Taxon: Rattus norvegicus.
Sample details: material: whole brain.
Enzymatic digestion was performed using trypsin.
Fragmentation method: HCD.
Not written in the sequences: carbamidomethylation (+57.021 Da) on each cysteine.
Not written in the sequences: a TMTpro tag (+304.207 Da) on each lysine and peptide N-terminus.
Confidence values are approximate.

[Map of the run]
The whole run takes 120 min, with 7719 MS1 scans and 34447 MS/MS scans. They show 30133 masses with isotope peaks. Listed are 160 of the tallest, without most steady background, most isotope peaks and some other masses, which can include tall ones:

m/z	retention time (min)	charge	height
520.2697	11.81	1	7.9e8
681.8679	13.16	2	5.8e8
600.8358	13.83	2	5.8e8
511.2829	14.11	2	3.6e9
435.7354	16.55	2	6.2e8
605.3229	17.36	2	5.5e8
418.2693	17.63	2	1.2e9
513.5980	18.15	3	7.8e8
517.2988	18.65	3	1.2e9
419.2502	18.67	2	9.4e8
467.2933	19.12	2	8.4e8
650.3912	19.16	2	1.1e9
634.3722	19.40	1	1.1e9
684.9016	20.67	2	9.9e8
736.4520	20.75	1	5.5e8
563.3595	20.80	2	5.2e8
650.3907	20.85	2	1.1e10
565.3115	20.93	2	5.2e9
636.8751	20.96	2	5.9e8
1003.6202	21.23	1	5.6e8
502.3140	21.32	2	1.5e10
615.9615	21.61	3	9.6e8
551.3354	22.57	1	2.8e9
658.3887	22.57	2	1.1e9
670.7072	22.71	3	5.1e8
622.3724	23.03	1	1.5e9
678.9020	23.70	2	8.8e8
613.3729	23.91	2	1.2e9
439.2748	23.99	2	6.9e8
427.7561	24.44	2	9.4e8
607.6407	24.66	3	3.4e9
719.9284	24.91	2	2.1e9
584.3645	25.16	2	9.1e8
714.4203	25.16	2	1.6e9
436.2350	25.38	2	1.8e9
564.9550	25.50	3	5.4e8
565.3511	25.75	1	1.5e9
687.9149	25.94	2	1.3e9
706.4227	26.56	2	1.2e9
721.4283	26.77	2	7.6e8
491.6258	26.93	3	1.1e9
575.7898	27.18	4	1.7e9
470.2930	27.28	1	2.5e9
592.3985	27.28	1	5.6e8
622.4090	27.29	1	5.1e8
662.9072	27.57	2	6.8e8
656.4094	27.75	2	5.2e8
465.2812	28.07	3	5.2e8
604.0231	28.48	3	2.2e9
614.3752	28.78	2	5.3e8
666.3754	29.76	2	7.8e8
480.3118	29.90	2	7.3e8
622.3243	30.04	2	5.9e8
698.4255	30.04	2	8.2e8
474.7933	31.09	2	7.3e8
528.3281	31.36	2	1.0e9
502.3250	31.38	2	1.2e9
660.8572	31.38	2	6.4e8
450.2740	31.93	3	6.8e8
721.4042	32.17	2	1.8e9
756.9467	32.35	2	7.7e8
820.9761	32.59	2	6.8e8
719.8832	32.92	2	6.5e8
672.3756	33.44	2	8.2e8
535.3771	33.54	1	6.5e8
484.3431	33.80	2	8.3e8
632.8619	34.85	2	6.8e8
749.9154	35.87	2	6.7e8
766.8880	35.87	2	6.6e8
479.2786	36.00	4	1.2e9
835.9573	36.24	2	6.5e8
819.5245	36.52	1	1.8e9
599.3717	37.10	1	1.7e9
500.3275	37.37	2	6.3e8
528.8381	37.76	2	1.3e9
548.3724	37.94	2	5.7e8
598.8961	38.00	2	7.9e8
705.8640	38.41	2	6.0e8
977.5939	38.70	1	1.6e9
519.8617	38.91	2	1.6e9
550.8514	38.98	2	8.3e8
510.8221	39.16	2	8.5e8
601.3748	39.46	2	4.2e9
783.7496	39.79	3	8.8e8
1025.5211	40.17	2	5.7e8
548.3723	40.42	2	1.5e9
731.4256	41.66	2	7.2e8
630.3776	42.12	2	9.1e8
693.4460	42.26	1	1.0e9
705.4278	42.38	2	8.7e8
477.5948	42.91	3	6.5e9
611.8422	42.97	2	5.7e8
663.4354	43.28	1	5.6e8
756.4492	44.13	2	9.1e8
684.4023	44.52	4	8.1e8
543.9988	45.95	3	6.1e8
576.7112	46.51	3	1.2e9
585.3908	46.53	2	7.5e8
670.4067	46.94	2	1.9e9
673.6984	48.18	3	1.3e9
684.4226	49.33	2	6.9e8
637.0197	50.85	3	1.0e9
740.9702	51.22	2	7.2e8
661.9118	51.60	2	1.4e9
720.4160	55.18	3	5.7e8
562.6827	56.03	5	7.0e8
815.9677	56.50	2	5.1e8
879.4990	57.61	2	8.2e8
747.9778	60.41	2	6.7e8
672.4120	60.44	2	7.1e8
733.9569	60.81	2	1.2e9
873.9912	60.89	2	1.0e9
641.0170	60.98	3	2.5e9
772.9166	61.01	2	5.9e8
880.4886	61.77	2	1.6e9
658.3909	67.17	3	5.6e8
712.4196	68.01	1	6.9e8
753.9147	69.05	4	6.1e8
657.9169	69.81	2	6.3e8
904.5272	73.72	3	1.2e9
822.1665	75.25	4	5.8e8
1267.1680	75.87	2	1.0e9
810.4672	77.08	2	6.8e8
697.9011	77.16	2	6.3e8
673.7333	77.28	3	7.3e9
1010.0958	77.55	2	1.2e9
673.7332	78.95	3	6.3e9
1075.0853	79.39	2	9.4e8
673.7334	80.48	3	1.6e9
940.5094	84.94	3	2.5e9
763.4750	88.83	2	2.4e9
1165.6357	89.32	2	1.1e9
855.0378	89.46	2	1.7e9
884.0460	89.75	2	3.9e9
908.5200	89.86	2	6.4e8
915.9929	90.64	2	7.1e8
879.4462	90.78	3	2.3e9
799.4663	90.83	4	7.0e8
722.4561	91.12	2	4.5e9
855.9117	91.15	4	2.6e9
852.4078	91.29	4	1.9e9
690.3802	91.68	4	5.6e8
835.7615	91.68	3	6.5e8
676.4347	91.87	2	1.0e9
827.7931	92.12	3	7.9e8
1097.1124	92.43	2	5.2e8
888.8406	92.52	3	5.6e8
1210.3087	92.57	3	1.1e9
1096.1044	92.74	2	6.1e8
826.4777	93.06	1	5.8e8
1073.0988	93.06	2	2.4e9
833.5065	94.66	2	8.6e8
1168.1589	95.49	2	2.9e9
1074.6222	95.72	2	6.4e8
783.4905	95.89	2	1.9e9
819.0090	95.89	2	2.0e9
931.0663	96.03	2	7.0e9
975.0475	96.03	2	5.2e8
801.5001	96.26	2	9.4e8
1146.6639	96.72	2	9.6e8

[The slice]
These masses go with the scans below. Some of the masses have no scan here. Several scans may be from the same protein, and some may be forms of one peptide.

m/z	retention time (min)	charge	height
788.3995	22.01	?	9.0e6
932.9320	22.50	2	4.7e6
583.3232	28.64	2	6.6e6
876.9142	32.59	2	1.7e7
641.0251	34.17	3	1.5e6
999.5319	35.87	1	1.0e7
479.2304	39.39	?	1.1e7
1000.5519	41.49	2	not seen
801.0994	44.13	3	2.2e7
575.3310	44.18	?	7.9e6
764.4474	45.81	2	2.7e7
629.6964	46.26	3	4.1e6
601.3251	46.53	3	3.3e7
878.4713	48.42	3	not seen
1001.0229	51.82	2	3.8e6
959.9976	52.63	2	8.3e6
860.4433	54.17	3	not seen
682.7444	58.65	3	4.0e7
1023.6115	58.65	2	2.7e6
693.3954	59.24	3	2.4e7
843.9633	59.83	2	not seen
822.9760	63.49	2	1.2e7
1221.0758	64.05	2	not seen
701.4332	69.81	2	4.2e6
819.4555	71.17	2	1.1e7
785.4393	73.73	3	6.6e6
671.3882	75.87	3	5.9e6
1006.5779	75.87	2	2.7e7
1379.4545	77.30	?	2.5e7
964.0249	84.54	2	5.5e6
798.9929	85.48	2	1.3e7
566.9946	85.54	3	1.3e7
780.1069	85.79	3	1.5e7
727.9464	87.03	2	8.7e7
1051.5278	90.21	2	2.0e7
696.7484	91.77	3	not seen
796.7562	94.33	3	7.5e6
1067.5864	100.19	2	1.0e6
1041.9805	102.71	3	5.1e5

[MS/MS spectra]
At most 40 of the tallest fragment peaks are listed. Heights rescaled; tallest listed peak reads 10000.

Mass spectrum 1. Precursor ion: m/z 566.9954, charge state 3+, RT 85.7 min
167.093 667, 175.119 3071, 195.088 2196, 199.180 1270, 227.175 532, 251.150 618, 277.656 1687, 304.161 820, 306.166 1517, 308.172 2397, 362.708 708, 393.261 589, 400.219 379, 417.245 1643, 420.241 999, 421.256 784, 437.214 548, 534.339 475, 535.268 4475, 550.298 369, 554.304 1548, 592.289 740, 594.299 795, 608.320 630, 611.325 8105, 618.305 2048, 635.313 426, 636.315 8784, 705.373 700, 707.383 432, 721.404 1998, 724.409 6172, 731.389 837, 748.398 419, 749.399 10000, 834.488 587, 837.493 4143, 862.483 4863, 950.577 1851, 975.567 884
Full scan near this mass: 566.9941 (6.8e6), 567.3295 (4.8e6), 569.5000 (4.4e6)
Potential peptides:
* DDTLLLIGHLER - 99%
Peak assignments:
m/z 167.093: internal-GH-CO
m/z 175.119: y1
m/z 195.088: internal-GH
m/z 199.180: internal-LL-CO
m/z 227.175: internal-LL
m/z 251.150: internal-HL
m/z 277.656: y4(2+)
m/z 304.161: y2
m/z 306.166: y5(2+)
m/z 308.172: internal-IGH
m/z 362.708: y6(2+)
m/z 400.219: y3-NH3
m/z 417.245: y3
m/z 420.241: b1
m/z 421.256: internal-LIGH
m/z 437.214: internal-GHLE
m/z 535.268: b2
m/z 554.304: y4
m/z 594.299: y5-NH3
m/z 608.320: a3
m/z 611.325: y5
m/z 618.305: b3-H2O
m/z 636.315: b3
m/z 707.383: y6-NH3
m/z 721.404: a4
m/z 724.409: y6
m/z 731.389: b4-H2O
m/z 749.399: b4
m/z 834.488: a5
m/z 837.493: y7
m/z 862.483: b5
m/z 950.577: y8
m/z 975.567: b6

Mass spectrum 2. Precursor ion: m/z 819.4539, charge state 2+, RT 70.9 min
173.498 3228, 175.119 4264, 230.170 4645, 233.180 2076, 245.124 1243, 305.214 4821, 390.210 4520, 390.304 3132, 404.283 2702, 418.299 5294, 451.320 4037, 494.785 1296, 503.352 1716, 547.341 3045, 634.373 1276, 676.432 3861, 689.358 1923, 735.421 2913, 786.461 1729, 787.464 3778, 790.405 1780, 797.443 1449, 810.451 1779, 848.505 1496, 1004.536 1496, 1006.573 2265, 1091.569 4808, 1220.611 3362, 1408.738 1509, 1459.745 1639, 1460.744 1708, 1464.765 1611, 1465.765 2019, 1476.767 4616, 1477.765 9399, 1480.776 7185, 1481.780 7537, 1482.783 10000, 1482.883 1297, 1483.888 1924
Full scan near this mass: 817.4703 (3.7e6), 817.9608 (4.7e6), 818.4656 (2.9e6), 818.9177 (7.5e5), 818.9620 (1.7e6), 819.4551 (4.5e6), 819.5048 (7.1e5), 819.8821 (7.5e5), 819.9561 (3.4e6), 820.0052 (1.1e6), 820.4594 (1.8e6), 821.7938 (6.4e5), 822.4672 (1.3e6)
Potential peptides:
* LESTLTGLEQSR - 99%
Peak assignments:
m/z 175.119: y1
m/z 245.124: y2-NH3
m/z 305.214: tag ion
m/z 390.210: y3
m/z 390.304: a1
m/z 418.299: b1
m/z 547.341: b2
m/z 634.373: b3
m/z 689.358: y6
m/z 735.421: b4
m/z 790.405: y7
m/z 810.451: parent-H2O(2+)
m/z 848.505: b5
m/z 1004.536: y9
m/z 1006.573: b7
m/z 1091.569: y10
m/z 1220.611: y11

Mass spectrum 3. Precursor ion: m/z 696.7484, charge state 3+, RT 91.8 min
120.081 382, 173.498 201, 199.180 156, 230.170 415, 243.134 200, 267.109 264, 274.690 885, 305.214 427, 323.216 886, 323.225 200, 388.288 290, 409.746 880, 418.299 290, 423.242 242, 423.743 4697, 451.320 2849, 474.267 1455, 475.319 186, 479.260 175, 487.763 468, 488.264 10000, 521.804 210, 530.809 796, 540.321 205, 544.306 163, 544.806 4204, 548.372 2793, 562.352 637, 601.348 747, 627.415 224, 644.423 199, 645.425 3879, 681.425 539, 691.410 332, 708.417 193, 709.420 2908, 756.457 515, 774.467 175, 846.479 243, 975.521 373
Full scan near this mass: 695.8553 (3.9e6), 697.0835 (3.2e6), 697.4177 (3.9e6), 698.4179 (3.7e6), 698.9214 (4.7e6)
Potential peptides:
* LGSFHELLLEPPK - 99%
Peak assignments:
m/z 120.081: imm(F)
m/z 243.134: internal-EL
m/z 267.109: internal-HE
m/z 274.690: y2(2+)
m/z 305.214: tag ion
m/z 323.216: y3(2+)
m/z 418.299: b1
m/z 423.743: b5(2+)
m/z 451.320: y1
m/z 475.319: b2
m/z 479.260: b6-H2O(2+)
m/z 488.264: b6(2+)
m/z 544.806: b7(2+)
m/z 548.372: y2
m/z 562.352: b3
m/z 601.348: b8(2+)
m/z 627.415: y3-H2O
m/z 645.425: y3
m/z 681.425: a4
m/z 691.410: b4-H2O
m/z 709.420: b4
m/z 756.457: y4-H2O
m/z 774.467: y4
m/z 846.479: b5
m/z 975.521: b6

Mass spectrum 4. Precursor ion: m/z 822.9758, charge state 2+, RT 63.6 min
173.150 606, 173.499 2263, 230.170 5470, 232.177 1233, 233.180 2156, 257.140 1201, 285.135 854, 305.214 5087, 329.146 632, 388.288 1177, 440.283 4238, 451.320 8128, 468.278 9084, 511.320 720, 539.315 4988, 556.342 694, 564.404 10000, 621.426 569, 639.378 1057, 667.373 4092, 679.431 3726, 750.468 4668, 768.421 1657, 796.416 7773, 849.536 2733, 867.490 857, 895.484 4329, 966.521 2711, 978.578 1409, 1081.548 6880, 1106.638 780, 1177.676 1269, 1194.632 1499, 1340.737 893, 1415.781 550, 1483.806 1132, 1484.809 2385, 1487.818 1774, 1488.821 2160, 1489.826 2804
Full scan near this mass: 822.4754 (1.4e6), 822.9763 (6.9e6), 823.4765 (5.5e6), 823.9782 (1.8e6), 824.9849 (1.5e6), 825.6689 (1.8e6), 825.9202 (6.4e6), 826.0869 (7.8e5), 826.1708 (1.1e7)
Potential peptides:
* YAQEVADLK - 99%
Peak assignments:
m/z 305.214: tag ion
m/z 329.146: internal-AQE
m/z 440.283: a1
m/z 451.320: y1
m/z 468.278: b1
m/z 511.320: a2
m/z 539.315: b2
m/z 564.404: y2
m/z 639.378: a3
m/z 667.373: b3
m/z 679.431: y3
m/z 750.468: y4
m/z 768.421: a4
m/z 796.416: b4
m/z 849.536: y5
m/z 867.490: a5
m/z 895.484: b5
m/z 966.521: b6
m/z 978.578: y6
m/z 1081.548: b7
m/z 1106.638: y7
m/z 1177.676: y8
m/z 1194.632: b8

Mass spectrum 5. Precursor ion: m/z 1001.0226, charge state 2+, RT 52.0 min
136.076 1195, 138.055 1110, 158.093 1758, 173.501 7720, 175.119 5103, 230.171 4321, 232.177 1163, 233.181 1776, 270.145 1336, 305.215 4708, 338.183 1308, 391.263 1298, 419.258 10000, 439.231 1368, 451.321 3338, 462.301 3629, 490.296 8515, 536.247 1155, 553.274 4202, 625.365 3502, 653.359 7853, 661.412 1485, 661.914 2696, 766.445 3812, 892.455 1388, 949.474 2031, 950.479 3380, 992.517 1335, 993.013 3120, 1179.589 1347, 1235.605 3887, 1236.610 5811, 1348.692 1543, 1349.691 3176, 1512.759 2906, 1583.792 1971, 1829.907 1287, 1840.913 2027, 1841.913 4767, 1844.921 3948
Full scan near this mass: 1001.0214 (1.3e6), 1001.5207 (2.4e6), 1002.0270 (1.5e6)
Potential peptides:
* NAYIGTQGPLENTYR - 99%
Peak assignments:
m/z 136.076: imm(Y)
m/z 158.093: y1-NH3
m/z 175.119: y1
m/z 305.215: tag ion
m/z 338.183: y2
m/z 391.263: a1
m/z 419.258: b1
m/z 439.231: y3
m/z 462.301: a2
m/z 490.296: b2
m/z 536.247: y4-NH3
m/z 553.274: y4
m/z 625.365: a3
m/z 653.359: b3
m/z 766.445: b4
m/z 892.455: y7
m/z 949.474: y8
m/z 992.517: parent-NH3(2+)
m/z 993.013: parent-NH3(2+) M+1
m/z 1235.605: y11
m/z 1236.610: y11 M+1
m/z 1348.692: y12

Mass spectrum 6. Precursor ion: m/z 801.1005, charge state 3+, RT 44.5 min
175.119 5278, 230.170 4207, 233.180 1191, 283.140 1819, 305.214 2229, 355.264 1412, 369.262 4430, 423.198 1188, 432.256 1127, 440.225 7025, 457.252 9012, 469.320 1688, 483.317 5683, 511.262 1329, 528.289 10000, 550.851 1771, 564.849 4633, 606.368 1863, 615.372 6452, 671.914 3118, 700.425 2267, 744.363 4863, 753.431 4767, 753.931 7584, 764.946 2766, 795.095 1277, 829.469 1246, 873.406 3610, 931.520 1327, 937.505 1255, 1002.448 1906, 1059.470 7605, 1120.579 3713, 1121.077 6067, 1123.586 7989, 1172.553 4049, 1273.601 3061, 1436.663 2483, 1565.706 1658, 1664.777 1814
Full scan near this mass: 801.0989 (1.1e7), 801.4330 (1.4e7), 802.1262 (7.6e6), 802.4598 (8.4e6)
Potential peptides:
* KVEYTLGEESEAPGQR - 99%
Peak assignments:
m/z 175.119: y1
m/z 283.140: internal-PGQ
m/z 305.214: tag ion
m/z 369.262: b1(2+)
m/z 440.225: y4-NH3
m/z 457.252: y4
m/z 483.317: b3(2+)
m/z 511.262: y5-NH3
m/z 528.289: y5
m/z 564.849: b4(2+)
m/z 606.368: b5-H2O(2+)
m/z 615.372: b5(2+)
m/z 671.914: b6(2+)
m/z 700.425: b7(2+)
m/z 744.363: y7
m/z 764.946: b8(2+)
m/z 795.095: parent-H2O(3+)
m/z 829.469: b9(2+)
m/z 873.406: y8
m/z 937.505: b11(2+)
m/z 1002.448: y9
m/z 1059.470: y10
m/z 1172.553: y11
m/z 1273.601: y12
m/z 1436.663: y13
m/z 1565.706: y14
m/z 1664.777: y15

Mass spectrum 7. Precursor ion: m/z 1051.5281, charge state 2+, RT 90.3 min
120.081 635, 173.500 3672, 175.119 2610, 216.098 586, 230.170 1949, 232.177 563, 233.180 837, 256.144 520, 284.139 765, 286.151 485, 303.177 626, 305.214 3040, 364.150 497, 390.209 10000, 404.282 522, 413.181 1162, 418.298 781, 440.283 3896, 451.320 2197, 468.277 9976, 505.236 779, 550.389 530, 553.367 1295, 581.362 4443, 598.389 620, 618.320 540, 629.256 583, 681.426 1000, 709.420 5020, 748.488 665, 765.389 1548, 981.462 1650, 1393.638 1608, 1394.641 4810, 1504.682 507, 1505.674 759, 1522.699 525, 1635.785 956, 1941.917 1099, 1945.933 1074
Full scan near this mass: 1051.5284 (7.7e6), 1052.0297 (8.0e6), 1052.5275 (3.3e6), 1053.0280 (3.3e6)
Potential peptides:
* YIQPWESEFIDSQR - 99%
Peak assignments:
m/z 120.081: imm(F)
m/z 175.119: y1
m/z 216.098: internal-SQ
m/z 256.144: internal-PW-CO
m/z 284.139: internal-PW
m/z 286.151: y2-NH3
m/z 303.177: y2
m/z 305.214: tag ion
m/z 364.150: internal-SEF
m/z 390.209: y3
m/z 413.181: internal-PWE
m/z 440.283: a1
m/z 468.277: b1
m/z 505.236: y4
m/z 553.367: a2
m/z 581.362: b2
m/z 618.320: y5
m/z 629.256: internal-PWESE
m/z 681.426: a3
m/z 709.420: b3
m/z 765.389: y6
m/z 981.462: y8
m/z 1393.638: y11
m/z 1504.682: y12-NH3
m/z 1505.674: y12-NH3 M+1

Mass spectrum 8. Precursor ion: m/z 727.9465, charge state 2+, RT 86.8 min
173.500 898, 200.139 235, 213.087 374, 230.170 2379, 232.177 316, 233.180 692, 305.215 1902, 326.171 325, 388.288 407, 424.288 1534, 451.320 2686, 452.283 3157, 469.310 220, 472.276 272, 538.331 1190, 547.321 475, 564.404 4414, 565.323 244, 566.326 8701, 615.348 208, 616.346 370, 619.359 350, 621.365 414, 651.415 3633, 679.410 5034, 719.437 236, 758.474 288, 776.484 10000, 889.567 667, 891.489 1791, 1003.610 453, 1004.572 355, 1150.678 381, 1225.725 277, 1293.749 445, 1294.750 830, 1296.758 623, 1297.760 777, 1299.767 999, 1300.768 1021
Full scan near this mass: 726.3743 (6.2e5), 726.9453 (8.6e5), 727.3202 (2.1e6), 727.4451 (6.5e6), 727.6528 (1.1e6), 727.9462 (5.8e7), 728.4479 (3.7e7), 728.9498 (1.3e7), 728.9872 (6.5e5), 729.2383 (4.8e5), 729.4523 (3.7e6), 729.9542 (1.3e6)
Potential peptides:
* FNIPDLK - 95%
Peak assignments:
m/z 213.087: internal-PD
m/z 305.215: tag ion
m/z 326.171: internal-IPD
m/z 424.288: a1
m/z 451.320: y1
m/z 452.283: b1
m/z 538.331: a2
m/z 564.404: y2
m/z 566.326: b2
m/z 651.415: a3
m/z 679.410: b3
m/z 719.437: parent-NH3(2+)
m/z 758.474: y4-H2O
m/z 776.484: y4
m/z 889.567: y5
m/z 891.489: b5
m/z 1003.610: y6
m/z 1004.572: b6

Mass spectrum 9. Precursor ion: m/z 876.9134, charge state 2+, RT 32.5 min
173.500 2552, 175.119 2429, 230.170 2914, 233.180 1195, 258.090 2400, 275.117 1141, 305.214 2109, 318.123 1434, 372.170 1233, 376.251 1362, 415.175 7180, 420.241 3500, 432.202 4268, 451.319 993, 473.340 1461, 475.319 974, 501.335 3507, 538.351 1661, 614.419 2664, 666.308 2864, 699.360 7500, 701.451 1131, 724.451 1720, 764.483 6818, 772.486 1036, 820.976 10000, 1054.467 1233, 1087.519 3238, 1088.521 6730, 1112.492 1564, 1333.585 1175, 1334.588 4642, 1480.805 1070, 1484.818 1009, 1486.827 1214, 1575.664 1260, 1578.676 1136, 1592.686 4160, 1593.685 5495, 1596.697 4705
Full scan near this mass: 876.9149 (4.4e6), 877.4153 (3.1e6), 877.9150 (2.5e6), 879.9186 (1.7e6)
Potential peptides:
* DMDSTAEGPIPCR - 90%
Peak assignments:
m/z 175.119: y1
m/z 305.214: tag ion
m/z 318.123: y2-NH3
m/z 415.175: y3-NH3
m/z 420.241: b1
m/z 432.202: y3
m/z 666.308: b3
m/z 699.360: y6
m/z 1054.467: b7
m/z 1087.519: y10
m/z 1333.585: y12

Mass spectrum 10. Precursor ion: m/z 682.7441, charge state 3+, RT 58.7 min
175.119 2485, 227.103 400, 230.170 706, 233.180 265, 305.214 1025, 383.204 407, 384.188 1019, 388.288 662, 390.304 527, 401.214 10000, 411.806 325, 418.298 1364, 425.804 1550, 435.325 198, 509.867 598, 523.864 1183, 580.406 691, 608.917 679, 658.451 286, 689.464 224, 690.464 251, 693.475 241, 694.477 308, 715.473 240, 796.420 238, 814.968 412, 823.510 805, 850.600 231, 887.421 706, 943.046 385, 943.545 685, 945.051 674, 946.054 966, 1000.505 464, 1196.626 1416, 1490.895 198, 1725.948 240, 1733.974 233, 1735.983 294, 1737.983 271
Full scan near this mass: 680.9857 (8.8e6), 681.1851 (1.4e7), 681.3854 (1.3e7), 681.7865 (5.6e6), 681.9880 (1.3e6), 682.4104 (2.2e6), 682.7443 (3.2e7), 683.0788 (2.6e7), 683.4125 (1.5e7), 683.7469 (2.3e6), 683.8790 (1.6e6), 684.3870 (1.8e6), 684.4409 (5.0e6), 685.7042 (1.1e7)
Potential peptides:
* LKPVIGVNTDPER - 99%
Peak assignments:
m/z 175.119: y1
m/z 227.103: internal-PE
m/z 305.214: tag ion
m/z 383.204: y3-H2O
m/z 384.188: y3-NH3
m/z 390.304: a1
m/z 401.214: y3
m/z 418.298: b1
m/z 425.804: b2(2+)
m/z 523.864: b4(2+)
m/z 580.406: b5(2+)
m/z 608.917: b6(2+)
m/z 658.451: b7(2+)
m/z 715.473: b8(2+)
m/z 814.968: y12(2+)
m/z 823.510: b10(2+)
m/z 850.600: b2
m/z 887.421: y8
m/z 1000.505: y9
m/z 1196.626: y11

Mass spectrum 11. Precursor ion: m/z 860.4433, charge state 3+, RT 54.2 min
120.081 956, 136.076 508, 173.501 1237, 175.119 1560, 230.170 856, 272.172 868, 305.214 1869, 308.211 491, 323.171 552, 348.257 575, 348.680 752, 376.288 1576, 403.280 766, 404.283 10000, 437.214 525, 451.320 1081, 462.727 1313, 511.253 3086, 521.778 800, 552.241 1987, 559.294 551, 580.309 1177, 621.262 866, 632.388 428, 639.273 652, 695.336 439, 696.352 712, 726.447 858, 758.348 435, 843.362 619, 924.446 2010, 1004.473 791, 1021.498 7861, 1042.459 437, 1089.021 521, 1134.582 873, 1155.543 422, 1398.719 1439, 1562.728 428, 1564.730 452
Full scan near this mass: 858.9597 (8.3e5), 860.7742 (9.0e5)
Potential peptides:
* VPPQNDSFGAQLPPMHQQQR - 90%
Peak assignments:
m/z 120.081: imm(F)
m/z 175.119: y1
m/z 305.214: tag ion
m/z 323.171: internal-PPQ
m/z 348.680: y5(2+)
m/z 376.288: a1
m/z 404.283: b1
m/z 437.214: internal-PPQN
m/z 462.727: y7(2+)
m/z 511.253: y8(2+)
m/z 552.241: internal-PPQND
m/z 559.294: y4
m/z 639.273: internal-PPQNDS
m/z 696.352: y5
m/z 726.447: b4
m/z 924.446: y7
m/z 1004.473: y8-NH3
m/z 1021.498: y8
m/z 1134.582: y9

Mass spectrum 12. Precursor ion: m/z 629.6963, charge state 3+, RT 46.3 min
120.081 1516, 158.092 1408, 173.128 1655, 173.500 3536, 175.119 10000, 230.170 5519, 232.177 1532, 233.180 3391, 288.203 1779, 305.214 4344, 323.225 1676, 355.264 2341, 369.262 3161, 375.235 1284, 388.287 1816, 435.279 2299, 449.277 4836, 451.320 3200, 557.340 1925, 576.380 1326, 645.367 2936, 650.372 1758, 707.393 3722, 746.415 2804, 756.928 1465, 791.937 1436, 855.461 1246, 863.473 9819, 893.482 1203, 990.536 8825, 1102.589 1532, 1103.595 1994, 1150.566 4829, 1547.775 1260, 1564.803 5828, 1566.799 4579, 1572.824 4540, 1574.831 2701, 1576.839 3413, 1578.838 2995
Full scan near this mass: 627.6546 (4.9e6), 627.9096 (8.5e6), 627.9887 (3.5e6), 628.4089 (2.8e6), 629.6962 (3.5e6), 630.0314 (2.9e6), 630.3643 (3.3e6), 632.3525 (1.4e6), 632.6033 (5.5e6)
Potential peptides:
* KCPFTGNVSIR - 99%
Peak assignments:
m/z 120.081: imm(F)
m/z 158.092: y1-NH3
m/z 175.119: y1
m/z 288.203: y2
m/z 305.214: tag ion
m/z 369.262: b1(2+)
m/z 375.235: y3
m/z 449.277: b2(2+)
m/z 645.367: y6
m/z 650.372: b6(2+)
m/z 707.393: b7(2+)
m/z 746.415: y7
m/z 756.928: b8(2+)
m/z 791.937: b9-NH3(2+)
m/z 893.482: y8
m/z 990.536: y9
m/z 1150.566: y10

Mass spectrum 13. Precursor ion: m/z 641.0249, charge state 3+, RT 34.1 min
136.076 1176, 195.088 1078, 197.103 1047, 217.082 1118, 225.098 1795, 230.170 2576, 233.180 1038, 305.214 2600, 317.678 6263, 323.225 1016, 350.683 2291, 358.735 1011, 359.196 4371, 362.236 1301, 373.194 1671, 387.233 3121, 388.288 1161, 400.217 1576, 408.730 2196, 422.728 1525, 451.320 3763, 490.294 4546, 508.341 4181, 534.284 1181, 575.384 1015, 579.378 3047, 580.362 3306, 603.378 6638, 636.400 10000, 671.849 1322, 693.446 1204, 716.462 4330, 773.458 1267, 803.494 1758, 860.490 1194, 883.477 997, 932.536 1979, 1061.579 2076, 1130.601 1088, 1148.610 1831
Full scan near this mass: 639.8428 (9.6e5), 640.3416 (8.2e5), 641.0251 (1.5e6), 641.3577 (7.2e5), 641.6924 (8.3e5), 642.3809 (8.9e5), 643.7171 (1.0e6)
Potential peptides:
* GQLLSEESHGAGK - 99%
Peak assignments:
m/z 195.088: internal-HG
m/z 197.103: internal-SH-CO
m/z 217.082: internal-SE
m/z 225.098: internal-SH
m/z 305.214: tag ion
m/z 362.236: b1
m/z 387.233: y5(2+)
m/z 451.320: y1
m/z 490.294: b2
m/z 508.341: y2
m/z 575.384: a3
m/z 579.378: y3
m/z 603.378: b3
m/z 636.400: y4
m/z 671.849: b10(2+)
m/z 716.462: b4
m/z 773.458: y5
m/z 803.494: b5
m/z 860.490: y6
m/z 932.536: b6
m/z 1061.579: b7
m/z 1130.601: b8-H2O
m/z 1148.610: b8

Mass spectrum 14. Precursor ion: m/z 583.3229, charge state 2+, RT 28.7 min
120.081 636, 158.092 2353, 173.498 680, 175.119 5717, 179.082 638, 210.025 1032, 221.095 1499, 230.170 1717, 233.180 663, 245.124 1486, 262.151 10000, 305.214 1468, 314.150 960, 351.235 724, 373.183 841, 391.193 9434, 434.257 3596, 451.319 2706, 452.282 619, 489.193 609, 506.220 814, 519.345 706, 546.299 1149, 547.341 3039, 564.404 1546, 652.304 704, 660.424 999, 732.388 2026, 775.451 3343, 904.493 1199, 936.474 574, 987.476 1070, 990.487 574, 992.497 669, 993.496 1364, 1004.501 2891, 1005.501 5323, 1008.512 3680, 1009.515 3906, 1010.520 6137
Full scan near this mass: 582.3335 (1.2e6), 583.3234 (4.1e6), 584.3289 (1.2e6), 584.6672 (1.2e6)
Potential peptides:
* EILDESR - 90%
* ELLDESR - 10%
Peak assignments, taking the likeliest candidate:
m/z 158.092: y1-NH3
m/z 175.119: y1
m/z 245.124: y2-NH3
m/z 262.151: y2
m/z 305.214: tag ion
m/z 373.183: y3-H2O
m/z 391.193: y3
m/z 434.257: b1
m/z 489.193: y4-NH3
m/z 506.220: y4
m/z 519.345: a2
m/z 547.341: b2
m/z 660.424: b3
m/z 732.388: y6
m/z 775.451: b4
m/z 904.493: b5

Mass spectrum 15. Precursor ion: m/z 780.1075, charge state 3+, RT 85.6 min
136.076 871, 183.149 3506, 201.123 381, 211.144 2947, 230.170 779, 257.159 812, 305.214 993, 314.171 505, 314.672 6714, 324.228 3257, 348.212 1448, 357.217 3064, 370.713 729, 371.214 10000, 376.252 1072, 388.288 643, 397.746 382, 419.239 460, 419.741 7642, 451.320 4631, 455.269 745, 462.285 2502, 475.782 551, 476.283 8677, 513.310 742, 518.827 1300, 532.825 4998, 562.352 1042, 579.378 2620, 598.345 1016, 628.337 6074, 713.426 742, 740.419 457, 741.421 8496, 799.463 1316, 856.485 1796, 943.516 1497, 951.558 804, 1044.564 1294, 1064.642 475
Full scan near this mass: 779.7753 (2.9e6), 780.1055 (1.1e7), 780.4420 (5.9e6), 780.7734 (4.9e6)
Potential peptides:
* AHDIPILMVTSGGYQK - 99%
Peak assignments:
m/z 136.076: imm(Y)
m/z 183.149: internal-IP-CO
m/z 201.123: internal-VT
m/z 211.144: internal-IP
m/z 257.159: b2(2+)
m/z 305.214: tag ion
m/z 314.672: b3(2+)
m/z 324.228: internal-IPI
m/z 371.214: b4(2+)
m/z 376.252: b1
m/z 419.741: b5(2+)
m/z 451.320: y1
m/z 455.269: internal-PILM
m/z 476.283: b6(2+)
m/z 513.310: b2
m/z 532.825: b7(2+)
m/z 562.352: y2-NH3
m/z 579.378: y2
m/z 598.345: b8(2+)
m/z 628.337: b3
m/z 713.426: a4
m/z 741.421: b4
m/z 799.463: y4
m/z 856.485: y5
m/z 943.516: y6
m/z 951.558: b6
m/z 1044.564: y7
m/z 1064.642: b7

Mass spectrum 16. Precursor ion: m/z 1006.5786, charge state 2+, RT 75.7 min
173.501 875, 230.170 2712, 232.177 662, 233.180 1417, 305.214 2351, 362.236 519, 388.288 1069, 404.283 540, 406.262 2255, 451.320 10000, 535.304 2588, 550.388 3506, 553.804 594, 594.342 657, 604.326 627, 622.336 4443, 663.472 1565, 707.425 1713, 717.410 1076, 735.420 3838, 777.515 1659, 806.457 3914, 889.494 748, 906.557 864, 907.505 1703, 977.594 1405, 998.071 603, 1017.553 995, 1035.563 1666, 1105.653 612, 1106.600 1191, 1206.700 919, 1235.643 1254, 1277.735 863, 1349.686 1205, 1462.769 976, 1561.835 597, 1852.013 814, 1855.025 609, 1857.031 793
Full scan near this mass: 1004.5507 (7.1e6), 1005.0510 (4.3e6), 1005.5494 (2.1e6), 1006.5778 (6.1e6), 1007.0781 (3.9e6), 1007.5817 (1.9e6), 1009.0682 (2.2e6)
Potential peptides:
* TESIATQAENLVK - 99%
Peak assignments:
m/z 305.214: tag ion
m/z 406.262: b1
m/z 451.320: y1
m/z 535.304: b2
m/z 550.388: y2
m/z 594.342: a3
m/z 604.326: b3-H2O
m/z 622.336: b3
m/z 663.472: y3
m/z 707.425: a4
m/z 717.410: b4-H2O
m/z 735.420: b4
m/z 777.515: y4
m/z 806.457: b5
m/z 889.494: b6-H2O
m/z 906.557: y5
m/z 907.505: b6
m/z 977.594: y6
m/z 998.071: parent-NH3(2+)
m/z 1017.553: b7-H2O
m/z 1035.563: b7
m/z 1105.653: y7
m/z 1106.600: b8
m/z 1206.700: y8
m/z 1235.643: b9
m/z 1277.735: y9
m/z 1349.686: b10
m/z 1462.769: b11
m/z 1561.835: b12

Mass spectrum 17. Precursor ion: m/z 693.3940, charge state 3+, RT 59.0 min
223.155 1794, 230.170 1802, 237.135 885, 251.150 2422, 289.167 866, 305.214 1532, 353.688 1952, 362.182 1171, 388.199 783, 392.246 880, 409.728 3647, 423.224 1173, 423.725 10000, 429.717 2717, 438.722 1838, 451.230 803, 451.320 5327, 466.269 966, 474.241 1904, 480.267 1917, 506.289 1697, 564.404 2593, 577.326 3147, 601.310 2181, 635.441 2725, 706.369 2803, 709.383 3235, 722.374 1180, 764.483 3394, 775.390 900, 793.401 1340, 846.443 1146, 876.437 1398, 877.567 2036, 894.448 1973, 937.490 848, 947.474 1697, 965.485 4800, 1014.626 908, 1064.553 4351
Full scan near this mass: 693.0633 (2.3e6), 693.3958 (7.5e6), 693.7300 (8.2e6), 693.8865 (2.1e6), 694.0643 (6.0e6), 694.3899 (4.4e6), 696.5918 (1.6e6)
Potential peptides:
* SNAESTAVHLEALK - 99%
Peak assignments:
m/z 223.155: internal-HL-CO
m/z 237.135: internal-VH
m/z 251.150: internal-HL
m/z 305.214: tag ion
m/z 392.246: b1
m/z 451.230: internal-HLEA
m/z 451.320: y1
m/z 506.289: b2
m/z 564.404: y2
m/z 577.326: b3
m/z 601.310: b9(2+)
m/z 635.441: y3
m/z 706.369: b4
m/z 722.374: b11(2+)
m/z 764.483: y4
m/z 775.390: b5-H2O
m/z 793.401: b5
m/z 876.437: b6-H2O
m/z 877.567: y5
m/z 894.448: b6
m/z 937.490: a7
m/z 947.474: b7-H2O
m/z 965.485: b7
m/z 1014.626: y6
m/z 1064.553: b8

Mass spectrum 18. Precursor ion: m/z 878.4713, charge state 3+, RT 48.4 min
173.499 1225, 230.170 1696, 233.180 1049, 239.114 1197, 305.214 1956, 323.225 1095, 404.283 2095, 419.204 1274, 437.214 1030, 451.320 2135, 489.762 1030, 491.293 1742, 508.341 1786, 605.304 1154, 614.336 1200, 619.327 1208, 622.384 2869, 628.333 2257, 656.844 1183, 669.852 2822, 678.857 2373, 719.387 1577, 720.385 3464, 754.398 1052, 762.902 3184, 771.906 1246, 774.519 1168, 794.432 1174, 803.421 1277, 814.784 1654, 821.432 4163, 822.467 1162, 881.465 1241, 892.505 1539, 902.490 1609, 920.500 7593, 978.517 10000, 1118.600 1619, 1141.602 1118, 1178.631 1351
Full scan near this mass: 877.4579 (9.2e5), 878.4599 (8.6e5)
Potential peptides:
* VNSDTVPTHTVSLPSGDNGK - 99%
Peak assignments:
m/z 239.114: internal-TH
m/z 305.214: tag ion
m/z 404.283: b1
m/z 437.214: internal-PTHT
m/z 451.320: y1
m/z 489.762: y7(2+)
m/z 508.341: y2
m/z 619.327: b9-H2O(2+)
m/z 622.384: y3
m/z 628.333: b9(2+)
m/z 669.852: b10-H2O(2+)
m/z 678.857: b10(2+)
m/z 720.385: b4
m/z 762.902: b12-H2O(2+)
m/z 771.906: b12(2+)
m/z 794.432: y5
m/z 803.421: b5-H2O
m/z 821.432: b5
m/z 881.465: y6
m/z 892.505: a6
m/z 902.490: b6-H2O
m/z 920.500: b6
m/z 978.517: y7
m/z 1118.600: b8
m/z 1178.631: y9

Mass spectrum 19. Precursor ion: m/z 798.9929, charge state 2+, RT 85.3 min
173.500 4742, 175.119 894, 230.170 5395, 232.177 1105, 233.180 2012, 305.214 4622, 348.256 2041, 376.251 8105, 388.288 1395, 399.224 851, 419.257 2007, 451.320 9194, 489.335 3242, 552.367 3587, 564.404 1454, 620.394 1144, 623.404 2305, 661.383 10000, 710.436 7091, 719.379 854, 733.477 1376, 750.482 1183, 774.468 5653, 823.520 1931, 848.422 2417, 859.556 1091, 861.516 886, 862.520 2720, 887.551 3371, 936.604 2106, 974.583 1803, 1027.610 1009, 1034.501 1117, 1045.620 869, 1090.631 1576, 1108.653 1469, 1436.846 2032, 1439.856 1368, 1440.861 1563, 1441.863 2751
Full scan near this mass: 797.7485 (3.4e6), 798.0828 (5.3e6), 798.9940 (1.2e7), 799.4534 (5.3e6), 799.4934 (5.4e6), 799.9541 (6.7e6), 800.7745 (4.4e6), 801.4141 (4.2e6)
Potential peptides:
* ALGDLISATK - 99%
Peak assignments:
m/z 305.214: tag ion
m/z 348.256: a1
m/z 376.251: b1
m/z 399.224: internal-LGDL
m/z 451.320: y1
m/z 489.335: b2
m/z 552.367: y2
m/z 623.404: y3
m/z 661.383: b4
m/z 710.436: y4
m/z 774.468: b5
m/z 823.520: y5
m/z 859.556: a6
m/z 887.551: b6
m/z 936.604: y6
m/z 974.583: b7
m/z 1027.610: b8-H2O
m/z 1045.620: b8
m/z 1108.653: y8

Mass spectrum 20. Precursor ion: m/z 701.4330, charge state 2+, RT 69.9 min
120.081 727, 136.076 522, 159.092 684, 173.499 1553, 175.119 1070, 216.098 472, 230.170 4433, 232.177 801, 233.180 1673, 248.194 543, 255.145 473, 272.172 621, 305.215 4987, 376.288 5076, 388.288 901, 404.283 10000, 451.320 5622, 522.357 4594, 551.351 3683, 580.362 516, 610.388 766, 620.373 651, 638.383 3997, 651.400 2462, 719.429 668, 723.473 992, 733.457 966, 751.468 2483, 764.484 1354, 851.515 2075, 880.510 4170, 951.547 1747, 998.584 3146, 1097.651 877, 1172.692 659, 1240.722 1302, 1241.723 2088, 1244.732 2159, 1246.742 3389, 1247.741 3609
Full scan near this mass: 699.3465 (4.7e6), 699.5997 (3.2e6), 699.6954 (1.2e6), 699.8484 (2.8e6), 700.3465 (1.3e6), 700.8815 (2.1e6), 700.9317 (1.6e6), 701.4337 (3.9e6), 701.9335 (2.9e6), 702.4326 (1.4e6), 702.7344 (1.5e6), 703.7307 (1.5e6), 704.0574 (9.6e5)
Potential peptides:
* VFSLEAK - 99%
Peak assignments:
m/z 120.081: imm(F)
m/z 305.215: tag ion
m/z 376.288: a1
m/z 404.283: b1
m/z 451.320: y1
m/z 522.357: y2
m/z 551.351: b2
m/z 610.388: a3
m/z 620.373: b3-H2O
m/z 638.383: b3
m/z 651.400: y3
m/z 723.473: a4
m/z 733.457: b4-H2O
m/z 751.468: b4
m/z 764.484: y4
m/z 851.515: y5
m/z 880.510: b5
m/z 951.547: b6
m/z 998.584: y6

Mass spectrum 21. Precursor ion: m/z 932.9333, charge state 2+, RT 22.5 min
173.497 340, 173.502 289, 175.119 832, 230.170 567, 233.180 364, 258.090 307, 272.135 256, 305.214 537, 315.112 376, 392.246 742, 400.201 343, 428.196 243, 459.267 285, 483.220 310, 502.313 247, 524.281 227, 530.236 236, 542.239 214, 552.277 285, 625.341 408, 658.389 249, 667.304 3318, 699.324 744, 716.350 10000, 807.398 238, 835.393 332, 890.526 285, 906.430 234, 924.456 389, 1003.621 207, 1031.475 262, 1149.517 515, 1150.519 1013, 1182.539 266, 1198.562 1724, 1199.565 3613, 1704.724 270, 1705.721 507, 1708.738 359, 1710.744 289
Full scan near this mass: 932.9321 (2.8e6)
Potential peptides:
* SCDPAAQDPCGLNR - 99%
Peak assignments:
m/z 175.119: y1
m/z 258.090: internal-PC
m/z 272.135: y2-NH3
m/z 305.214: tag ion
m/z 315.112: internal-PCG
m/z 392.246: b1
m/z 428.196: internal-PCGL
m/z 459.267: y4
m/z 483.220: internal-PAAQD
m/z 524.281: a2
m/z 542.239: internal-PCGLN
m/z 552.277: b2
m/z 667.304: b3
m/z 699.324: y6-NH3
m/z 716.350: y6
m/z 807.398: a5
m/z 835.393: b5
m/z 906.430: b6
m/z 1149.517: b8
m/z 1198.562: y11

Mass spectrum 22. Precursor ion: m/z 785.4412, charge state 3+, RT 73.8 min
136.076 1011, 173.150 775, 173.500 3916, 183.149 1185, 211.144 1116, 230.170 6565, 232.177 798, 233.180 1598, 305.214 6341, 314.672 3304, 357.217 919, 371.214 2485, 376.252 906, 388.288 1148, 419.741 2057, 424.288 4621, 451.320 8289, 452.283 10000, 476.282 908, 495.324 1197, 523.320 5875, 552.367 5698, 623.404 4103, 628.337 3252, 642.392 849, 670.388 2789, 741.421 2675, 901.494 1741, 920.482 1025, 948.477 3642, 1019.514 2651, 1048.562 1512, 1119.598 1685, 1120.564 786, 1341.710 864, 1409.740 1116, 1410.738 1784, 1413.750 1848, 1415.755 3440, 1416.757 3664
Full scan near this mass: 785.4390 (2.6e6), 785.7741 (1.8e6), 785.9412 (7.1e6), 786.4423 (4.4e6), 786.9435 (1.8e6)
Compared with scan 15, the neutral mass is about 16.00 Da heavier. The peaks in common include that scan's b1, b3, b3(2+), b4, b4(2+), b5(2+), b6(2+) and y1.
Potential peptides:
* AHDIPILM(ox)VTSGGYQK - 90%
Peak assignments:
m/z 136.076: imm(Y)
m/z 305.214: tag ion
m/z 314.672: b3(2+)
m/z 371.214: b4(2+)
m/z 376.252: b1
m/z 419.741: b5(2+)
m/z 451.320: y1
m/z 476.282: b6(2+)
m/z 628.337: b3
m/z 741.421: b4

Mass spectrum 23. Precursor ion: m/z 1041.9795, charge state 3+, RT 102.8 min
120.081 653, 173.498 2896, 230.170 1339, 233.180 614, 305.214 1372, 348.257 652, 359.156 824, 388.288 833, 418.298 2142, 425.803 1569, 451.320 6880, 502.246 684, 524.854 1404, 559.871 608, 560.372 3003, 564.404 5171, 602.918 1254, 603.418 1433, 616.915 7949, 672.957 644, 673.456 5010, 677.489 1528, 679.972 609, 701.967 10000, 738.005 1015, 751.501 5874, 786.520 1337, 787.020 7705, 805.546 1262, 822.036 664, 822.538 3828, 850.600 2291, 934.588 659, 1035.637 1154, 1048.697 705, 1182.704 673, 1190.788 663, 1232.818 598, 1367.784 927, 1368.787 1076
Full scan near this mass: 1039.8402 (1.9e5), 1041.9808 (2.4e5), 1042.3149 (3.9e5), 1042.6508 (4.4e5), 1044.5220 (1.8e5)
Potential peptides:
* IKPTALIGVAAIGGAFTEQILK - 99%
Peak assignments:
m/z 120.081: imm(F)
m/z 305.214: tag ion
m/z 359.156: internal-TEQ
m/z 418.298: b1
m/z 425.803: b2(2+)
m/z 451.320: y1
m/z 524.854: b4(2+)
m/z 560.372: b5(2+)
m/z 564.404: y2
m/z 616.915: b6(2+)
m/z 673.456: b7(2+)
m/z 677.489: y3
m/z 701.967: b8(2+)
m/z 751.501: b9(2+)
m/z 787.020: b10(2+)
m/z 805.546: y4
m/z 822.538: b11(2+)
m/z 850.600: b2
m/z 934.588: y5
m/z 1035.637: y6
m/z 1048.697: b4
m/z 1182.704: y7
m/z 1232.818: b6
m/z 1367.784: y10
m/z 1368.787: y10 M+1

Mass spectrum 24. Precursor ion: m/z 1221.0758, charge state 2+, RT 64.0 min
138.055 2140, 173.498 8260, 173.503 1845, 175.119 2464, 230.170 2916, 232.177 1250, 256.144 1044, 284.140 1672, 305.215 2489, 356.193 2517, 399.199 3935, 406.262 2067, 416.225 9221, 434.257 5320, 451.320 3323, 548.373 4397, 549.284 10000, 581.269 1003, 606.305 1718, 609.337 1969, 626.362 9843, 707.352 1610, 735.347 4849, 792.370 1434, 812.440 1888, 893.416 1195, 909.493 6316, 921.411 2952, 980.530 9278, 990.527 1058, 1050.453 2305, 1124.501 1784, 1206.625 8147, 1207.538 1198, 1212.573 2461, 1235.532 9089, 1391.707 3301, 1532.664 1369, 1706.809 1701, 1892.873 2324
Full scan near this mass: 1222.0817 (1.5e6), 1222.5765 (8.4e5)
Potential peptides:
* EDGEGEEGQPEAPWPLPSGR - 99%
Peak assignments:
m/z 175.119: y1
m/z 256.144: internal-PW-CO
m/z 284.140: internal-PW
m/z 305.215: tag ion
m/z 399.199: y4-NH3
m/z 406.262: a1
m/z 416.225: y4
m/z 434.257: b1
m/z 549.284: b2
m/z 581.269: internal-PEAPW
m/z 606.305: b3
m/z 609.337: y6-NH3
m/z 626.362: y6
m/z 707.352: a4
m/z 735.347: b4
m/z 792.370: b5
m/z 812.440: y7
m/z 893.416: a6
m/z 909.493: y8
m/z 921.411: b6
m/z 980.530: y9
m/z 1050.453: b7
m/z 1206.625: y11
m/z 1207.538: a9
m/z 1212.573: parent-NH3(2+)
m/z 1235.532: b9
m/z 1391.707: y13
m/z 1532.664: b12
m/z 1706.809: y16
m/z 1892.873: y18

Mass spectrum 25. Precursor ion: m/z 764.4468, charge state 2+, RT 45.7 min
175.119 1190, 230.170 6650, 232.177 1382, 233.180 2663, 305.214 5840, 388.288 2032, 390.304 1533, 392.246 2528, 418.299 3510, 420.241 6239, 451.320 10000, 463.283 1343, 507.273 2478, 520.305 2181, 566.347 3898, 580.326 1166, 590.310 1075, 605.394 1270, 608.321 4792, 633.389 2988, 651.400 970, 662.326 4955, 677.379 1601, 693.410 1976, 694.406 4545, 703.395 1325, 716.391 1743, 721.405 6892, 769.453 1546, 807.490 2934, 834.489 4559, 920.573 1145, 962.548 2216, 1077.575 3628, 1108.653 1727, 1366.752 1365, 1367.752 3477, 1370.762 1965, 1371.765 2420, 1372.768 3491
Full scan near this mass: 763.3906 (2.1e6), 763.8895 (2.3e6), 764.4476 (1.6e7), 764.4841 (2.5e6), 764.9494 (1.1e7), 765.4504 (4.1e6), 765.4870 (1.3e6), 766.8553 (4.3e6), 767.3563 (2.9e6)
Potential peptides:
* DSTLLQDK - 99%
Peak assignments:
m/z 305.214: tag ion
m/z 392.246: a1
m/z 420.241: b1
m/z 451.320: y1
m/z 507.273: b2
m/z 566.347: y2
m/z 580.326: a3
m/z 590.310: b3-H2O
m/z 608.321: b3
m/z 677.379: y3-NH3
m/z 693.410: a4
m/z 694.406: y3
m/z 703.395: b4-H2O
m/z 721.405: b4
m/z 807.490: y4
m/z 834.489: b5
m/z 920.573: y5
m/z 962.548: b6
m/z 1077.575: b7
m/z 1108.653: y7

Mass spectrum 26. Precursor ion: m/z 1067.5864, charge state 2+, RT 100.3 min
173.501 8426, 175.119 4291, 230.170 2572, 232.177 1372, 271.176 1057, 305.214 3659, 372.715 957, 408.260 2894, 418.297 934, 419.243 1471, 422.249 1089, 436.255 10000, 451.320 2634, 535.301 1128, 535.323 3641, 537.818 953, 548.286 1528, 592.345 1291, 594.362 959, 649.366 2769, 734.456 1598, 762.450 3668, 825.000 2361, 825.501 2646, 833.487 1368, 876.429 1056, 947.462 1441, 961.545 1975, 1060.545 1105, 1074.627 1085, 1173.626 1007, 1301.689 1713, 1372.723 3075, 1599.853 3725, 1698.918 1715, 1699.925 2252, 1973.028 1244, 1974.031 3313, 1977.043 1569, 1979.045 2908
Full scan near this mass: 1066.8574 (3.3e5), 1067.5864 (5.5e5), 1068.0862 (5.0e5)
Potential peptides:
* MVGGIAQIIAAQEEMLR - 99%
Peak assignments:
m/z 175.119: y1
m/z 271.176: y2-NH3
m/z 305.214: tag ion
m/z 408.260: a1
m/z 419.243: y3
m/z 436.255: b1
m/z 535.323: b2
m/z 548.286: y4
m/z 592.345: b3
m/z 649.366: b4
m/z 734.456: a5
m/z 762.450: b5
m/z 833.487: b6
m/z 876.429: y7
m/z 947.462: y8
m/z 961.545: b7
m/z 1060.545: y9
m/z 1074.627: b8
m/z 1173.626: y10
m/z 1301.689: y11
m/z 1372.723: y12
m/z 1599.853: y15
m/z 1698.918: y16
m/z 1699.925: y16 M+1

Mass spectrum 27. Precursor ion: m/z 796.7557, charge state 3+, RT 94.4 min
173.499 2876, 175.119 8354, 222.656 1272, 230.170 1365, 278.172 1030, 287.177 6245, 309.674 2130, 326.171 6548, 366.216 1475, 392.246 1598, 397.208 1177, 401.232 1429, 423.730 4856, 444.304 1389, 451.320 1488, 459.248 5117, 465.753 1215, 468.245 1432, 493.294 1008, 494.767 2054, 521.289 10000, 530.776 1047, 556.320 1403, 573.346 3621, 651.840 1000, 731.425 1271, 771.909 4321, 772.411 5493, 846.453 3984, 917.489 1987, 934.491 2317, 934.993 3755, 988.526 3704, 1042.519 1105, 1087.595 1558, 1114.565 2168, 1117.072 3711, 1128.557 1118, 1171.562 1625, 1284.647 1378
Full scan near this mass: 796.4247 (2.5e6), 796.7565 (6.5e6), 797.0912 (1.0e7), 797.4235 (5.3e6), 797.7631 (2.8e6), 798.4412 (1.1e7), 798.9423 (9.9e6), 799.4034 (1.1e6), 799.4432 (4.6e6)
Potential peptides:
* SEPLDAAVIEEELDELRR - 99%
Peak assignments:
m/z 175.119: y1
m/z 222.656: y3(2+)
m/z 278.172: y4-H2O(2+)
m/z 287.177: y4(2+)
m/z 326.171: internal-PLD
m/z 392.246: b1
m/z 397.208: internal-PLDA
m/z 401.232: y6(2+)
m/z 444.304: y3
m/z 465.753: y7(2+)
m/z 468.245: internal-PLDAA
m/z 493.294: a2
m/z 521.289: b2
m/z 556.320: y4-NH3
m/z 573.346: y4
m/z 731.425: b4
m/z 771.909: y13(2+)
m/z 772.411: y13(2+) M+1
m/z 846.453: b5
m/z 917.489: b6
m/z 934.491: y16(2+)
m/z 934.993: y16(2+) M+1
m/z 988.526: b7
m/z 1042.519: y8-NH3
m/z 1087.595: b8
m/z 1171.562: y9-NH3
m/z 1284.647: y10-NH3

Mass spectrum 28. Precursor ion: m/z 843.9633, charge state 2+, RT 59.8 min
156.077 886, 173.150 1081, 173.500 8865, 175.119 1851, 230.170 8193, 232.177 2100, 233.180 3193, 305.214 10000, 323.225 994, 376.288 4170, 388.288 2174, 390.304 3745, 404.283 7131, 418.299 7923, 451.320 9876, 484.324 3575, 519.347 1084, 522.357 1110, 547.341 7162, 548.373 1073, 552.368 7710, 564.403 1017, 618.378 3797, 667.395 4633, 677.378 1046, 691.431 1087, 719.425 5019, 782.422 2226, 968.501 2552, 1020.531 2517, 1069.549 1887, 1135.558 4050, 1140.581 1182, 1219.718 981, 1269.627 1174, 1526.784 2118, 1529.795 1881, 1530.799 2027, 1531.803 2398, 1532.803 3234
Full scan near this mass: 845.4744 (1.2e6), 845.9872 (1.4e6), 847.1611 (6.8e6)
Potential peptides:
* LEATWDDTK - 99%
Peak assignments:
m/z 305.214: tag ion
m/z 390.304: a1
m/z 418.299: b1
m/z 451.320: y1
m/z 519.347: a2
m/z 547.341: b2
m/z 552.368: y2
m/z 618.378: b3
m/z 667.395: y3
m/z 691.431: a4
m/z 719.425: b4
m/z 782.422: y4
m/z 968.501: y5
m/z 1020.531: b6
m/z 1069.549: y6
m/z 1135.558: b7
m/z 1140.581: y7
m/z 1269.627: y8

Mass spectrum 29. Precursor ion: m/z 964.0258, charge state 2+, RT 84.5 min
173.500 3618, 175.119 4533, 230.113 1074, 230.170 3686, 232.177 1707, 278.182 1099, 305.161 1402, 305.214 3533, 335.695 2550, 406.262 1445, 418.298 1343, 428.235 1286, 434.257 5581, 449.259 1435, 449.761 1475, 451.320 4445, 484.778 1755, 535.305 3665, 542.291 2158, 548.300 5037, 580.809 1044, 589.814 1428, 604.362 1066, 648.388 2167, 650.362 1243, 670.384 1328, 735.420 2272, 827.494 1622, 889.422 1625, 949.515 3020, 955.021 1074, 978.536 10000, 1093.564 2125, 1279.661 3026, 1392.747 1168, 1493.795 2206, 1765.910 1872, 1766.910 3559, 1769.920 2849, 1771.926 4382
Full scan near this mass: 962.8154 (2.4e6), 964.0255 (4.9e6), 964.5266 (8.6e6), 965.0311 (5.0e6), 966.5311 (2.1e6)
Potential peptides:
* ETISVDQTVTQVFR - 99%
Peak assignments:
m/z 175.119: y1
m/z 230.113: internal-QT
m/z 305.161: y2-NH3
m/z 305.214: tag ion
m/z 406.262: a1
m/z 434.257: b1
m/z 535.305: b2
m/z 648.388: b3
m/z 650.362: y5
m/z 735.420: b4
m/z 949.515: b6
m/z 955.021: parent-H2O(2+)
m/z 978.536: y8
m/z 1093.564: y9
m/z 1279.661: y11
m/z 1392.747: y12
m/z 1493.795: y13

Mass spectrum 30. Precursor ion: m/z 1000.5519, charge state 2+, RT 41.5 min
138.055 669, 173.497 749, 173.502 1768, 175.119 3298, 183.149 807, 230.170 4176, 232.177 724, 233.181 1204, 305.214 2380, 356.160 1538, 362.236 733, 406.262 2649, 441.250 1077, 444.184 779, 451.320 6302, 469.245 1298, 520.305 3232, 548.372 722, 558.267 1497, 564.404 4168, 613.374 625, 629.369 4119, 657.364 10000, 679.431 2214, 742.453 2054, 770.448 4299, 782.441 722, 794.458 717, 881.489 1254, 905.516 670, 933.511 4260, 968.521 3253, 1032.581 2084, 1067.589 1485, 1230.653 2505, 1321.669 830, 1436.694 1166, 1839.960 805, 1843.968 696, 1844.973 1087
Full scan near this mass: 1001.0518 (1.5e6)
Potential peptides:
* TNHIYVSSDDIK - 99%
Peak assignments:
m/z 305.214: tag ion
m/z 406.262: b1
m/z 451.320: y1
m/z 520.305: b2
m/z 564.404: y2
m/z 629.369: a3
m/z 657.364: b3
m/z 679.431: y3
m/z 742.453: a4
m/z 770.448: b4
m/z 794.458: y4
m/z 881.489: y5
m/z 905.516: a5
m/z 933.511: b5
m/z 968.521: y6
m/z 1032.581: b6
m/z 1067.589: y7
m/z 1230.653: y8
m/z 1321.669: b9
m/z 1436.694: b10

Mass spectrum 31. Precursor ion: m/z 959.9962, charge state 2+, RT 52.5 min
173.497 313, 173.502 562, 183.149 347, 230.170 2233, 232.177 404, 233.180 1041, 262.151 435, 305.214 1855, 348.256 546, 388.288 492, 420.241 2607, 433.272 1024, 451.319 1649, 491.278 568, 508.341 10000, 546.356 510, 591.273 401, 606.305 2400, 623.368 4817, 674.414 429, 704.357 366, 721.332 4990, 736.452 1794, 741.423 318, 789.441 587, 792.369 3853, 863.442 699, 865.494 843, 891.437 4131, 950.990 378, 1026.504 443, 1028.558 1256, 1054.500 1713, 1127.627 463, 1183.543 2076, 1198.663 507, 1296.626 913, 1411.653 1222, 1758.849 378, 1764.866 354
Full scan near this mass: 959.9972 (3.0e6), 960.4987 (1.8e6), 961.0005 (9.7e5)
Potential peptides:
* DADDAVYELDGK - 99%
Peak assignments:
m/z 305.214: tag ion
m/z 420.241: b1
m/z 451.319: y1
m/z 491.278: b2
m/z 508.341: y2
m/z 606.305: b3
m/z 623.368: y3
m/z 721.332: b4
m/z 736.452: y4
m/z 792.369: b5
m/z 863.442: a6
m/z 865.494: y5
m/z 891.437: b6
m/z 950.990: parent-H2O(2+)
m/z 1026.504: a7
m/z 1028.558: y6
m/z 1054.500: b7
m/z 1127.627: y7
m/z 1183.543: b8
m/z 1198.663: y8
m/z 1296.626: b9
m/z 1411.653: b10

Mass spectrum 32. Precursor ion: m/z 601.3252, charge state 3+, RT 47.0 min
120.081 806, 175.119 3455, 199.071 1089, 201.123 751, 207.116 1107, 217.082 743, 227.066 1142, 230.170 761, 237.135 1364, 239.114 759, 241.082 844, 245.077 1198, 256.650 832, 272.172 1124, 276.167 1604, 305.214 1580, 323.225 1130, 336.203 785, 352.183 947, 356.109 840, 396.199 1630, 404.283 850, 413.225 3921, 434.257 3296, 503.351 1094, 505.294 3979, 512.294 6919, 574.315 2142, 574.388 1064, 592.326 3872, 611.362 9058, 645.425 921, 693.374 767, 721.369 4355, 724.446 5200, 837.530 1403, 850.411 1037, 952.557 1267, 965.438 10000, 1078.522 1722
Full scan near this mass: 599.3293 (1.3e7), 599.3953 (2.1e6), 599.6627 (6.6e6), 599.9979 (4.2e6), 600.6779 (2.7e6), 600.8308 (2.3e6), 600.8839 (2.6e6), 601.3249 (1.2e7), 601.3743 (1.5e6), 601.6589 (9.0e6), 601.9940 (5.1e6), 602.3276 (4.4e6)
Potential peptides:
* EASEEDLLVVHTR - 99%
Peak assignments:
m/z 175.119: y1
m/z 199.071: internal-SE-H2O
m/z 207.116: y3(2+)
m/z 217.082: internal-SE
m/z 227.066: internal-ED-H2O
m/z 237.135: internal-VH
m/z 239.114: internal-HT
m/z 245.077: internal-ED
m/z 256.650: y4(2+)
m/z 276.167: y2
m/z 305.214: tag ion
m/z 336.203: internal-VVH
m/z 396.199: y3-NH3
m/z 413.225: y3
m/z 434.257: b1
m/z 505.294: b2
m/z 512.294: y4
m/z 574.315: b3-H2O
m/z 592.326: b3
m/z 611.362: y5
m/z 693.374: a4
m/z 721.369: b4
m/z 724.446: y6
m/z 837.530: y7
m/z 850.411: b5
m/z 952.557: y8
m/z 965.438: b6
m/z 1078.522: b7

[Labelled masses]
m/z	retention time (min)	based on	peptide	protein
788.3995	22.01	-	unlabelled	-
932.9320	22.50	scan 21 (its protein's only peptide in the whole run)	SCDPAAQDPCGLNR	Xpo5 (rests on one peptide)
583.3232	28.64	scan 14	EILDESR	Syne1
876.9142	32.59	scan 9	DMDSTAEGPIPCR	Dlgap4
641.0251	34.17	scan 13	GQLLSEESHGAGK	Syne1
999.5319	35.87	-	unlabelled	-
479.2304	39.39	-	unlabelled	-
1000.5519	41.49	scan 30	TNHIYVSSDDIK	Prpf8
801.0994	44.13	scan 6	KVEYTLGEESEAPGQR	Eif4g1
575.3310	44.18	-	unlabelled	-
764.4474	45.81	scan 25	DSTLLQDK	Clip2
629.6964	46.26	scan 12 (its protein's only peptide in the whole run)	KCPFTGNVSIR	Rps11 (rests on one peptide)
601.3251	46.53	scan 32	EASEEDLLVVHTR	Hdac11
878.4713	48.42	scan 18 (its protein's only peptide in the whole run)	VNSDTVPTHTVSLPSGDNGK	Tenm3 (rests on one peptide)
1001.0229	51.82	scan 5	NAYIGTQGPLENTYR	Ptpn9
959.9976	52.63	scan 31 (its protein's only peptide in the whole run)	DADDAVYELDGK	Srsf5 (rests on one peptide)
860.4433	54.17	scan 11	VPPQNDSFGAQLPPMHQQQR	Fubp1
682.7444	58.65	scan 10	LKPVIGVNTDPER	Nadk2
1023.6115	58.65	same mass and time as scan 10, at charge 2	LKPVIGVNTDPER	Nadk2
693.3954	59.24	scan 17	SNAESTAVHLEALK	Syne1
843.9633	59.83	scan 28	LEATWDDTK	Syne1
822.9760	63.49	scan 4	YAQEVADLK	Clip2
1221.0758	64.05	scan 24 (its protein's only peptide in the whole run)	EDGEGEEGQPEAPWPLPSGR	Scrib (rests on one peptide)
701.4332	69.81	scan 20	VFSLEAK	Syne1
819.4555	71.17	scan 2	LESTLTGLEQSR	Syne1
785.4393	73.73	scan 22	AHDIPILM(ox)VTSGGYQK	Hdac11
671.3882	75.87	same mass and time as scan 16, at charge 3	TESIATQAENLVK	Syne1
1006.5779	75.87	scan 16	TESIATQAENLVK	Syne1
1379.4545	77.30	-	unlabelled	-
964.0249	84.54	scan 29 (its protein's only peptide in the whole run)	ETISVDQTVTQVFR	Depdc5 (rests on one peptide)
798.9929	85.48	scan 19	ALGDLISATK	Tln1
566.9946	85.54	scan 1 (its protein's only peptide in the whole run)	DDTLLLIGHLER	Nup205 (rests on one peptide)
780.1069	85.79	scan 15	AHDIPILMVTSGGYQK	Hdac11
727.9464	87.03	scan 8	FNIPDLK	Atp6v1c1
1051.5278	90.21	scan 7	YIQPWESEFIDSQR	Prpf8
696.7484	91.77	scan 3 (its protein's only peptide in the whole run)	LGSFHELLLEPPK	Ppp6r3 (rests on one peptide)
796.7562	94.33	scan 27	SEPLDAAVIEEELDELRR	Syne1
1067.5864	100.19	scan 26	MVGGIAQIIAAQEEMLR	Tln1
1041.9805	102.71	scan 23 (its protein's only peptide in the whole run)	IKPTALIGVAAIGGAFTEQILK	Me1 (rests on one peptide)

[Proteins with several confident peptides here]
- Scans 2, 13, 14, 16, 17, 20, 27 and 28: 8 peptides of Spectrin repeat containing nuclear envelope protein 1 (Syne1, A0ABK0LEP2). These scans cover residues 1305-1316, 1377-1389, 2051-2059, 2569-2581, 3652-3658, 3902-3908, 4254-4267 and 8180-8197 of its 8820 residues.
- Scans 4 and 25: 2 peptides of CAP-Gly domain-containing linker protein 2 (Clip2, O55156). These scans cover residues 560-567 and 589-597 of its 1046 residues.
- Scans 7 and 30: 2 peptides of Pre-mRNA-processing-splicing factor 8 (Prpf8, G3V6H2). These scans cover residues 1371-1384 and 2087-2098 of its 2335 residues.
- Scans 15, 22 and 32: 2 peptides of Histone deacetylase 11 (Hdac11, A0ABK0KYX2). These scans cover residues 154-166 and 380-395 of its 436 residues.
- Scans 19 and 26: 2 peptides of Talin 1 (Tln1, G3V852). These scans cover residues 2139-2148 and 2543-2559 of its 2590 residues.